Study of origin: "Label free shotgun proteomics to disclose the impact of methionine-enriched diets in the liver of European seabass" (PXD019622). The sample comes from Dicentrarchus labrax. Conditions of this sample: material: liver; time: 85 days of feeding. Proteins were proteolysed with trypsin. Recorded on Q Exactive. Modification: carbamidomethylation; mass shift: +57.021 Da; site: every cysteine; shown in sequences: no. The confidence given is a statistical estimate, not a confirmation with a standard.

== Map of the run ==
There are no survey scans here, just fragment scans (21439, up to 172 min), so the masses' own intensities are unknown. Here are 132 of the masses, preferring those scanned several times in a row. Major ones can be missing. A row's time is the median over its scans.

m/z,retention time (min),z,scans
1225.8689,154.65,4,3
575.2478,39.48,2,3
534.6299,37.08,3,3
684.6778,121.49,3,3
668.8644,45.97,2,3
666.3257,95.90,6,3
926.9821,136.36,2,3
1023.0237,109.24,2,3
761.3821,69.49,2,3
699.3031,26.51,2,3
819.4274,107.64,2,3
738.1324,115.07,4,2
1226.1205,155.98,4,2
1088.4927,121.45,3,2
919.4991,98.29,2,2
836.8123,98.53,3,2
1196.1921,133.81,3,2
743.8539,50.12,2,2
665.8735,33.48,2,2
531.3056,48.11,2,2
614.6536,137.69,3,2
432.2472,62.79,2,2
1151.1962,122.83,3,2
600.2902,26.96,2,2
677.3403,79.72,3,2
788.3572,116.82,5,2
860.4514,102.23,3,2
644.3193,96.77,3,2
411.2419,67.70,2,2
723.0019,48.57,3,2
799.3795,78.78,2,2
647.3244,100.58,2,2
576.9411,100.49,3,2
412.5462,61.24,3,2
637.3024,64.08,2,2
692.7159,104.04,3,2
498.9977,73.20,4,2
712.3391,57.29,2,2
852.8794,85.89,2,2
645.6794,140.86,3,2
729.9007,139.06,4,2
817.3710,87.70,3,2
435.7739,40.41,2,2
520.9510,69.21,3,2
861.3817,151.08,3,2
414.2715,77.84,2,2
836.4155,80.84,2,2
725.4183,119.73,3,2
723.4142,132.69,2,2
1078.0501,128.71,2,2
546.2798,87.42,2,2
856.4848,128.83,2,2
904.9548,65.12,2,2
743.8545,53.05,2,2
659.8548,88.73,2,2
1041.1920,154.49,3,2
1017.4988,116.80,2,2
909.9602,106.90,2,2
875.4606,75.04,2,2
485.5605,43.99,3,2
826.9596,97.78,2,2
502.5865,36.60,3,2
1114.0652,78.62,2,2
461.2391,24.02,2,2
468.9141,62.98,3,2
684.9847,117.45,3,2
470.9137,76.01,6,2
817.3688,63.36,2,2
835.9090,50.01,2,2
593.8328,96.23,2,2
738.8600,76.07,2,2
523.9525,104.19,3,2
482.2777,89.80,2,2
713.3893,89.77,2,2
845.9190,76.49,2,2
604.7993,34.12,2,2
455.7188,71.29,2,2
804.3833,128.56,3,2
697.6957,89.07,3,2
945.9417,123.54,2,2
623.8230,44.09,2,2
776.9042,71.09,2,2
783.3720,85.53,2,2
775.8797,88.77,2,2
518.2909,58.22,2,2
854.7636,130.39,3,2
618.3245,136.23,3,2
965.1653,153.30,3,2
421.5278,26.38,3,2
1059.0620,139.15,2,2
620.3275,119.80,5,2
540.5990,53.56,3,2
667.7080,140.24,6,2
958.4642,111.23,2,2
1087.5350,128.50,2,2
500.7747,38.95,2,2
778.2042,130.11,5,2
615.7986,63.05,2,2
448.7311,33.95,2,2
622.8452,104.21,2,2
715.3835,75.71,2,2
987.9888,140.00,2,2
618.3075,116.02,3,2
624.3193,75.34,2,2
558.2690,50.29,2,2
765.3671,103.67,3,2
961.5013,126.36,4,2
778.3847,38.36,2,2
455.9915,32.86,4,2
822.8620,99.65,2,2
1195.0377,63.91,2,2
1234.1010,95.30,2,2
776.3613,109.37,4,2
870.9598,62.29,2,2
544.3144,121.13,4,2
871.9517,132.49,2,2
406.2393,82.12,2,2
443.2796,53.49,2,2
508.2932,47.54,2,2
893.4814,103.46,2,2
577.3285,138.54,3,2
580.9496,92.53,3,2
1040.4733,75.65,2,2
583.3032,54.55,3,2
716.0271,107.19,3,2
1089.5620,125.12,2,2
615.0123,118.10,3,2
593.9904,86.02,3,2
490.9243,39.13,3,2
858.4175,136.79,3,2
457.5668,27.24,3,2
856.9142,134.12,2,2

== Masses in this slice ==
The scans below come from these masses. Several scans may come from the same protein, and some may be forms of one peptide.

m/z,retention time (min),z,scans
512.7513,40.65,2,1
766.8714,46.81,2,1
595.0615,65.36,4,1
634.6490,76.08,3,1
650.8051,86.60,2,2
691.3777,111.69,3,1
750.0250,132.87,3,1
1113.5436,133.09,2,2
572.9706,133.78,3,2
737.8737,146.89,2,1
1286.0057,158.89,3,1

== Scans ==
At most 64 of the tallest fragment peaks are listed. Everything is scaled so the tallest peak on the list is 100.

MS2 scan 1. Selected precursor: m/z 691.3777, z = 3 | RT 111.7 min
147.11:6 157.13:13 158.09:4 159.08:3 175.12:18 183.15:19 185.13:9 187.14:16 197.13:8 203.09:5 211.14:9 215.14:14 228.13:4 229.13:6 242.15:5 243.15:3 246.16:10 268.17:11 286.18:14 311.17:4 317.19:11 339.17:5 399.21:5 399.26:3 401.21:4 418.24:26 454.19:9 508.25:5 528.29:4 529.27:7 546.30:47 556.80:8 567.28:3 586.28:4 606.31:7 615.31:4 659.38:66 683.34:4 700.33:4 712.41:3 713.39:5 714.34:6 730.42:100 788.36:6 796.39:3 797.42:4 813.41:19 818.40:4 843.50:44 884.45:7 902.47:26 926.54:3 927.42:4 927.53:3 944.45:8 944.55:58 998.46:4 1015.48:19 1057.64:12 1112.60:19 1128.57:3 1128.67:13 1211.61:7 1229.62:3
Best candidate: INKEDNVMAITLALQTAAR
Certainty: high, 99%
Not ruled out: none found
Source protein: Dolichyl-diphosphooligosaccharide--protein glycosyltransferase subunit 2 (rpn2, A0A8C4FDG4)
Fragment ions:
157.13 int AI-28
158.09 y1-17
175.12 y1
185.13 int AI
187.14 int IT-28
197.13 int IT-18
203.09 int MA
215.14 int IT
228.13 b2
229.13 y2-17
242.15 int LQ
243.15 int NK
246.16 y2
268.17 int AIT-18
286.18 int AIT
317.19 y3
399.26 int AITL
401.21 y4-17
418.24 y4
508.25 b9^2
528.29 y5-18
529.27 y5-17
546.30 y5
606.31 b11-18^2
615.31 b11^2
659.38 y6
712.41 y7-18
713.39 y7-17
714.34 b6
730.42 y7
796.39 b7-17
813.41 b7
843.50 y8
926.54 y9-18
927.42 b8-17
927.53 y9-17
944.45 b8
944.55 y9
998.46 b9-17
1057.64 y10
1128.57 b10
1128.67 y11
1211.61 b11-18
1229.62 b11

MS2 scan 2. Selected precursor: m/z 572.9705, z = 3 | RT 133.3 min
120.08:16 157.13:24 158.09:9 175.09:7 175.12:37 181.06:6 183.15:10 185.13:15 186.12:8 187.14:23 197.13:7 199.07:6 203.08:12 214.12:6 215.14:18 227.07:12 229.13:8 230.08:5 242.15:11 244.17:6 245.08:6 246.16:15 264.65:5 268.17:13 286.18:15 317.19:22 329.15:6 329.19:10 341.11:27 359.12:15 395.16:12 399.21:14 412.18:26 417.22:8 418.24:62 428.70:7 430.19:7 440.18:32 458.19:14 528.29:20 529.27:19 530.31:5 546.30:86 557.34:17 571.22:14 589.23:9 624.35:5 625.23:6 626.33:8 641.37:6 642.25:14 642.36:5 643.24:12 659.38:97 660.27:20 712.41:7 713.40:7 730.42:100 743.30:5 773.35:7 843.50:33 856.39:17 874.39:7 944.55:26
Compared with scan 1, this peptide measures about 355.22 Da lighter. Recurring here: that scan's y2, y3, y4, y5, y6, y7, y8 and y9. Shifted by that mass: scan 1's b6 to 359.12 (b3 here), b7 to 458.19 (b4 here), b8 to 589.23 (b5 here), b10 to 773.35 (b7 here), b11 to 874.39 (b8 here).
Best candidate: EDNVMAITLALQTAAR
Certainty: high, 99%
Not ruled out: none found
Source protein: Dolichyl-diphosphooligosaccharide--protein glycosyltransferase subunit 2 (rpn2, A0A8C4FDG4)
Fragment ions:
157.13 int AI-28
158.09 y1-17
175.09 int MA-28
175.12 y1
185.13 int AI
186.12 int NV-28
187.14 int IT-28
197.13 int IT-18
203.08 int MA
214.12 int NV
215.14 int IT
227.07 b2-18
229.13 y2-17
230.08 int DN
242.15 int LQ
245.08 b2
246.16 y2
264.65 y5-18^2
268.17 int AIT-18
286.18 int AIT
317.19 y3
329.15 int DNV
341.11 b3-18
359.12 b3
417.22 int MAIT
418.24 y4
430.19 a4
440.18 b4-18
458.19 b4
528.29 y5-18
529.27 y5-17
546.30 y5
571.22 b5-18
589.23 b5
641.37 y6-18
642.25 b6-18
642.36 y6-17
643.24 b6-17
659.38 y6
660.27 b6
712.41 y7-18
713.40 y7-17
730.42 y7
773.35 b7
843.50 y8
856.39 b8-18
874.39 b8
944.55 y9

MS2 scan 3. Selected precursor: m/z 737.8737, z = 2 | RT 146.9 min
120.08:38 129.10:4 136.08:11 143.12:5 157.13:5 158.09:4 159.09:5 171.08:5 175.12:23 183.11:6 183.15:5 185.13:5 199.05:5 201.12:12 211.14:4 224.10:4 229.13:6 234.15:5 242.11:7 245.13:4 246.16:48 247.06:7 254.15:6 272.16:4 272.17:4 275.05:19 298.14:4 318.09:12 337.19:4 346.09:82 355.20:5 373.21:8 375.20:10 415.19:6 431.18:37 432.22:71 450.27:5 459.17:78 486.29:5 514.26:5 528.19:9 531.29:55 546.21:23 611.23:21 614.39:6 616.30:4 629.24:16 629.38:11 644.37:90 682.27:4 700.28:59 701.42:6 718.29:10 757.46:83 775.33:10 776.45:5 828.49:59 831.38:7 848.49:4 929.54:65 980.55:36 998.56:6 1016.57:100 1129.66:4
Best candidate: no reliable match

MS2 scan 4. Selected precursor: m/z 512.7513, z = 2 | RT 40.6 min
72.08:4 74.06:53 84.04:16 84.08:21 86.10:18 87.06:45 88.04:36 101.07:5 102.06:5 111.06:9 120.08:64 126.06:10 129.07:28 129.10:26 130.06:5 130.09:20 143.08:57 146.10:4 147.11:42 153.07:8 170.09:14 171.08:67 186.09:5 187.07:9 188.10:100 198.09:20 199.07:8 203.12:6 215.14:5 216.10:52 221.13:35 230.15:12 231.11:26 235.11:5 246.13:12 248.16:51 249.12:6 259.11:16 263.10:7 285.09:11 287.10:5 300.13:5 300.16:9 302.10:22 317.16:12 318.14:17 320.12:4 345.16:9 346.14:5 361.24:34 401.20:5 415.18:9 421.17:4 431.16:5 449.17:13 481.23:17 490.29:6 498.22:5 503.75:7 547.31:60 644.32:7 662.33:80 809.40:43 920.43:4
Best candidate: NTFDGELTK
Certainty: high, 99%
Not ruled out: none found
Source protein: Protein disulfide-isomerase (PDI, U3LS30)
Fragment ions:
74.06 imm(T)
84.04 imm(E-18)
84.08 imm(K-17)
86.10 imm(L/I)
87.06 a1
88.04 imm(D)
102.06 imm(E)
120.08 imm(F)
129.10 y1-18
130.09 y1-17
147.11 y1
187.07 int GE
188.10 a2
198.09 b2-18
199.07 b2-17
215.14 int LT
216.10 b2
221.13 int TF-28
230.15 y2-18
231.11 int TF-18
235.11 int FD-28
248.16 y2
249.12 int TF
263.10 int FD
300.16 int GEL
302.10 int DGE
320.12 int FDG
345.16 b3-18
346.14 b3-17
361.24 y3
401.20 int GELT
415.18 int DGEL
421.17 int TFDG
449.17 int FDGE
490.29 y4
503.75 p-18^2
547.31 y5
644.32 y6-18
662.33 y6
809.40 y7

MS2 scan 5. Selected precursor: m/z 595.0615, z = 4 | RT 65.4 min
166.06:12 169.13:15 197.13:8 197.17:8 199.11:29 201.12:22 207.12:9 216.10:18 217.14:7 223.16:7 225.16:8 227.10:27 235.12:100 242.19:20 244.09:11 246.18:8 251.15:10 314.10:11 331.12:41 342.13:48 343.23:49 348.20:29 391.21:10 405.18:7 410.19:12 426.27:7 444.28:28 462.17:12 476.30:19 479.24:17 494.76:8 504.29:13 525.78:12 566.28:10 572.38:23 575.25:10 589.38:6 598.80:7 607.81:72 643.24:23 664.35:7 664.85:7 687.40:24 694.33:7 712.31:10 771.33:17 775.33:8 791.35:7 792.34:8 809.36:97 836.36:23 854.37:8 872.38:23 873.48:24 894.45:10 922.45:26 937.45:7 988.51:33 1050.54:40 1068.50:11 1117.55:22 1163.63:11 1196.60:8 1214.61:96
Best candidate: LKPHLMSQDIPEDWDKTPVK
Certainty: high, 99%
Not ruled out: none found
Source protein: Protein disulfide-isomerase (PDI, U3LS30)
Fragment ions:
169.13 int PV-28
197.13 int PV
199.11 int TP
207.12 int PH-28
216.10 int SQ
223.16 int HL-28
225.16 b2-17
227.10 int PE
235.12 int PH
242.19 b2
244.09 int QD
246.18 y2
251.15 int HL
331.12 int SQD
342.13 int PED
343.23 y3
348.20 int PHL
426.27 y4-18
444.28 y4
462.17 int MSQD
476.30 b4
479.24 int PHLM
494.76 y8^2
525.78 b9^2
566.28 int PHLMS
572.38 y5
589.38 b5
598.80 y10-18^2
607.81 y10^2
643.24 int PEDWD
664.35 y11^2
664.85 y11^2 13C
687.40 y6
694.33 int PHLMSQ
771.33 int PEDWDK
873.48 y7
988.51 y8
1050.54 b9
1117.55 y9
1163.63 b10
1196.60 y10-18
1214.61 y10

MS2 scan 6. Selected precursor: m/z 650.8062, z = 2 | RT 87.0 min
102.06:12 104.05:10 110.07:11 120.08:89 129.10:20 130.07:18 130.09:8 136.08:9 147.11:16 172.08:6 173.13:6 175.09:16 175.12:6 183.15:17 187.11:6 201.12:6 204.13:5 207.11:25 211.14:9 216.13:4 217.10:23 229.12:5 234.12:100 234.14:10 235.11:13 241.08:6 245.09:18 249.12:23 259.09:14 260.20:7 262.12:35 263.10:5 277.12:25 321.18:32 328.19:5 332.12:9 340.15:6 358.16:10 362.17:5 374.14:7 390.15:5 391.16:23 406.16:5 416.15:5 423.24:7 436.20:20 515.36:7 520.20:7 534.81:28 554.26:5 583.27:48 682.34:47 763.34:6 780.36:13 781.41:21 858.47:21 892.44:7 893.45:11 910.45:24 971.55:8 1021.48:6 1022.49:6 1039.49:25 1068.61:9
Best candidate: NFEEVVFDSSK
Certainty: high, 99%
Not ruled out: none found
Source protein: Protein disulfide-isomerase (PDI, U3LS30)
Fragment ions:
102.06 imm(E)
120.08 imm(F)
129.10 y1-18
130.09 y1-17
147.11 y1
201.12 int EV-28
216.13 y2-18
229.12 int EV
234.12 a2
234.14 y2
235.11 int FD-28
241.08 int EE-18
245.09 b2-17
249.12 int FE-28
259.09 int EE
262.12 b2
263.10 int FD
277.12 int FE
321.18 y3
328.19 int EVV
340.15 int EEV-18
358.16 int EEV
362.17 int VFD
374.14 b3-17
391.16 b3
406.16 int FEE
436.20 y4
520.20 b4
583.27 y5
682.34 y6
781.41 y7
892.44 y8-18
910.45 y8
1021.48 y9-18
1022.49 y9-18 13C
1039.49 y9

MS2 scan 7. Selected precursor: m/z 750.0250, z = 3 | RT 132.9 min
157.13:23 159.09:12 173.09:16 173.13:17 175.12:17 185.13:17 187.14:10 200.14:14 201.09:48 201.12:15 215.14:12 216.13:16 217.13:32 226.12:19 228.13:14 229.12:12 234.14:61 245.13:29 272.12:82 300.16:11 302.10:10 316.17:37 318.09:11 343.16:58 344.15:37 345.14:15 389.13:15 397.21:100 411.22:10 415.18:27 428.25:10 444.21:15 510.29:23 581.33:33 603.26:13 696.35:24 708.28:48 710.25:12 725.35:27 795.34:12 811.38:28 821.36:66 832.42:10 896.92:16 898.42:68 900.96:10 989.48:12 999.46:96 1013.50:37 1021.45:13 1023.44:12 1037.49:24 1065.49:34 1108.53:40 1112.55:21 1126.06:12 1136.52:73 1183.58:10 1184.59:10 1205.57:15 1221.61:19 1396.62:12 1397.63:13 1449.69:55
Best candidate: AAEAIDDIPFAITSDDAIYSK, carrying a sodium ion in place of a proton (+21.982 Da) at an undetermined site
Certainty: fairly high, 90%
Not ruled out: none found
Source protein: Protein disulfide-isomerase (PDI, U3LS30)
Fragment ions:
157.13 int AI-28
173.09 int AE-28
185.13 int AI
187.14 int IT-28
201.09 int AE
201.12 int ID-28
215.14 int IT
216.13 y2-18
217.13 int PF-28
229.12 int ID
234.14 y2
245.13 int PF
272.12 b3
300.16 int AID
302.10 int DDA
316.17 int PFA
318.09 int SDD
343.16 b4
389.13 int SDDA
397.21 y3
415.18 int DDAI
510.29 y4
581.33 y5
696.35 y6
708.28 b7
811.38 y7
821.36 b8
896.92 y16^2
898.42 y8
999.46 y9
1037.49 a10
1065.49 b10
1108.53 a11
1112.55 y10
1136.52 b11
1183.58 y11
1184.59 y11 13C

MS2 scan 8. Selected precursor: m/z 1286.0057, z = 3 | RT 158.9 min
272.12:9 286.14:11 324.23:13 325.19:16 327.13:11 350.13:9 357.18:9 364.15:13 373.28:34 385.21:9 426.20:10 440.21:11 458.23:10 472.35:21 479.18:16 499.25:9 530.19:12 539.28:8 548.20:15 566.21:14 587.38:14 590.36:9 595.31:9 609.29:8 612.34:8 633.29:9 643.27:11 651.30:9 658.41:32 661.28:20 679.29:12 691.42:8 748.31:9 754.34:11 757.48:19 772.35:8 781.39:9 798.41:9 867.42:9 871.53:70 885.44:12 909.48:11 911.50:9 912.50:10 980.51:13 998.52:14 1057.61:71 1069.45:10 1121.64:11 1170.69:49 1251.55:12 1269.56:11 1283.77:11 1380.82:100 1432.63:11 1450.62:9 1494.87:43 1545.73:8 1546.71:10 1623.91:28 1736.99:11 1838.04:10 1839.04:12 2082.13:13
Best candidate: SEFDSISGTYSLYLIVGDATLENPILWNVADVILK
Certainty: high, 99%
Not ruled out: none found
Source protein: Dolichyl-diphosphooligosaccharide--protein glycosyltransferase subunit 2 (rpn2, A0A8C4FDG4)
Fragment ions:
272.12 int VGD
286.14 int VAD
324.23 int PIL
325.19 int NPI
350.13 int FDS
357.18 int LEN
364.15 b3
373.28 y3
385.21 int IVGD
458.23 int TLEN
472.35 y4
479.18 b4
548.20 b5-18
566.21 b5
587.38 y5
651.30 a6
658.41 y6
661.28 b6-18
679.29 b6
748.31 b7-18
757.48 y7
871.53 y8
1057.61 y9
1069.45 b10-18
1170.69 y10
1269.56 b12-18
1283.77 y11
1380.82 y12
1432.63 b13-18
1494.87 y13
1623.91 y14
1736.99 y15
1838.04 y16
1839.04 y16 13C

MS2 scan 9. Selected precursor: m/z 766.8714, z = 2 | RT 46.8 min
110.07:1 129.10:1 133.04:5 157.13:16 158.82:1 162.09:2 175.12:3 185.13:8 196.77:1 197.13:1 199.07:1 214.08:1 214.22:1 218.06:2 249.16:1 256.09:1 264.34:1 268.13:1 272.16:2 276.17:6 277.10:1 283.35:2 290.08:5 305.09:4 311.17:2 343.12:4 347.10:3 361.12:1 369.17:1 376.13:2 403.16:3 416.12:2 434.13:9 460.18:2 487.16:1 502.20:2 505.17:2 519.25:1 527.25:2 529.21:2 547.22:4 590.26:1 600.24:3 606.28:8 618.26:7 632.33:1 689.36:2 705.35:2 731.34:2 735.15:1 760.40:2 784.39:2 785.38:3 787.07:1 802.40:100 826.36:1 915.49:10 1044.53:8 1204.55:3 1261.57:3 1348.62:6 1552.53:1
Best candidate: AISGCEIPVSNETR
Certainty: high, 99%
Not ruled out: none found
Source protein: Dolichyl-diphosphooligosaccharide--protein glycosyltransferase subunit 2 (rpn2, A0A8C4FDG4)
Fragment ions:
133.04 imm(C(cam))
157.13 a2
175.12 y1
185.13 b2
197.13 int PV
218.06 int GC
272.16 b3
276.17 y2
290.08 int CE
305.09 int SGC
311.17 b4-18
347.10 int GCE
403.16 int CEI
434.13 int SGCE
460.18 int GCEI
519.25 y4
527.25 int PVSNE
590.26 a6
600.24 b6-18
606.28 y5
618.26 b6
705.35 y6
731.34 b7
784.39 y7-18
785.38 y7-17
802.40 y7
915.49 y8
1044.53 y9
1204.55 y10
1348.62 y12

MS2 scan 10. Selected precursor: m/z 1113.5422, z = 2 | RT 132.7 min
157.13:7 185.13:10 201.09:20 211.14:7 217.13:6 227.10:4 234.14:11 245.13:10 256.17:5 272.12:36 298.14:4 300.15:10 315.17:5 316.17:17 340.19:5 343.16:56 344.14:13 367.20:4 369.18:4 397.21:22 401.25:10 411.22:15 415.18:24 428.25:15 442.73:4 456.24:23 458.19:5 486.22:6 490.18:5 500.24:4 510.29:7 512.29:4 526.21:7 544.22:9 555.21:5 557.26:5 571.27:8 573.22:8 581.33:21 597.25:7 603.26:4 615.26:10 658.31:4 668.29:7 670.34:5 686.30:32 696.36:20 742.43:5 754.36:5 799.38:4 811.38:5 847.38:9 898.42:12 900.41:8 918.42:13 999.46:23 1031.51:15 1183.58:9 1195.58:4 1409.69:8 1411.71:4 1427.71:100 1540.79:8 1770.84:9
Against scan 7, the neutral mass is about 21.98 Da lighter. The peaks in common include scan 7's y3, y4, y5, y6, y7, y8, y9 and y11. Shifted by that mass: that scan's b7 to 686.30, b8 to 799.38.
Best candidate: AAEAIDDIPFAITSDDAIYSK
Certainty: high, 99%
Not ruled out: none found
Source protein: Protein disulfide-isomerase (PDI, U3LS30)
Fragment ions:
157.13 int AI-28
185.13 int AI
201.09 int AE
211.14 int IP
217.13 int PF-28
234.14 y2
245.13 int PF
272.12 b3
300.15 int AID
315.17 a4
316.17 int PFA
343.16 b4
344.14 int IDD
397.21 y3
415.18 int AIDD
428.25 a5
456.24 b5
510.29 y4
571.27 b6
581.33 y5
658.31 a7
668.29 b7-18
686.30 b7
696.36 y6
799.38 b8
811.38 y7
898.42 y8
999.46 y9
1183.58 y11
1409.69 y13-18
1427.71 y13
1540.79 y14
1770.84 y16

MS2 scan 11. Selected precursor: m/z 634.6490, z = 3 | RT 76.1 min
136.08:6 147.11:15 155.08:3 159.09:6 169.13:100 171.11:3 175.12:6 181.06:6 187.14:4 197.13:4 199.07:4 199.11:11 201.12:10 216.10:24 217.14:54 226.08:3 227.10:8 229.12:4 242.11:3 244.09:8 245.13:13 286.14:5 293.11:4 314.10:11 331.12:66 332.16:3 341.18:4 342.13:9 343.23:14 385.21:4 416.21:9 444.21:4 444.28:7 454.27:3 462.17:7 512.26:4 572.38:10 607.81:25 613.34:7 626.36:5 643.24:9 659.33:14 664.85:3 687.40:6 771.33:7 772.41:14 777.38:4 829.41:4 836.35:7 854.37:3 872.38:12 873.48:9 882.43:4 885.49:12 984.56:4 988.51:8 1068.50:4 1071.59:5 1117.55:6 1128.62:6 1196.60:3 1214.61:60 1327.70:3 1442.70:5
Relative to scan 5, the neutral mass is about 475.29 Da lighter. The peaks in common include scan 5's y4, y5, y6, y7, y8, y9, y10 and y10^2.
Best candidate: LMSQDIPEDWDKTPVK
Certainty: high, 99%
Not ruled out: none found
Source protein: Protein disulfide-isomerase (PDI, U3LS30)
Fragment ions:
147.11 y1
159.09 imm(W)
217.14 a2
245.13 b2
331.12 int SQD
332.16 b3
342.13 int PED
343.23 y3
444.21 int SQDI
444.28 y4
462.17 int MSQD
572.38 y5
607.81 y10^2
643.24 int PEDWD
687.40 y6
771.33 int PEDWDK
777.38 y13-17^2
829.41 y14^2
873.48 y7
988.51 y8
1117.55 y9
1196.60 y10-18
1214.61 y10
1327.70 y11
1442.70 y12

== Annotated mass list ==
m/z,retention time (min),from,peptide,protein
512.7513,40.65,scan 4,NTFDGELTK,PDI
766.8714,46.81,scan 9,AISGCEIPVSNETR,rpn2
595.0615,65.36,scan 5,LKPHLMSQDIPEDWDKTPVK,PDI
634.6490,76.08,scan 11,LMSQDIPEDWDKTPVK,PDI
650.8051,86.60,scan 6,NFEEVVFDSSK,PDI
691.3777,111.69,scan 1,INKEDNVMAITLALQTAAR,rpn2
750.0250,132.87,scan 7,"AAEAIDDIPFAITSDDAIYSK and a sodium ion in place of a proton (+21.982 Da), position not fixed by the fragments",PDI
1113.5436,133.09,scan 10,AAEAIDDIPFAITSDDAIYSK,PDI
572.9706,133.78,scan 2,EDNVMAITLALQTAAR,rpn2
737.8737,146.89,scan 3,unassigned,-
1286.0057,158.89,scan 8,SEFDSISGTYSLYLIVGDATLENPILWNVADVILK,rpn2

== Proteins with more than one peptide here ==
- Scans 1, 2, 8 and 9: 4 peptides of Dolichyl-diphosphooligosaccharide--protein glycosyltransferase subunit 2 (rpn2, A0A8C4FDG4). These scans cover residues 110-123, 166-184 and 477-511 of its 677 residues.
- Scans 4, 5, 6, 7, 10 and 11: 5 peptides of Protein disulfide-isomerase (PDI, U3LS30). These scans cover residues 173-193, 212-220, 349-368 and 374-384 of its 513 residues.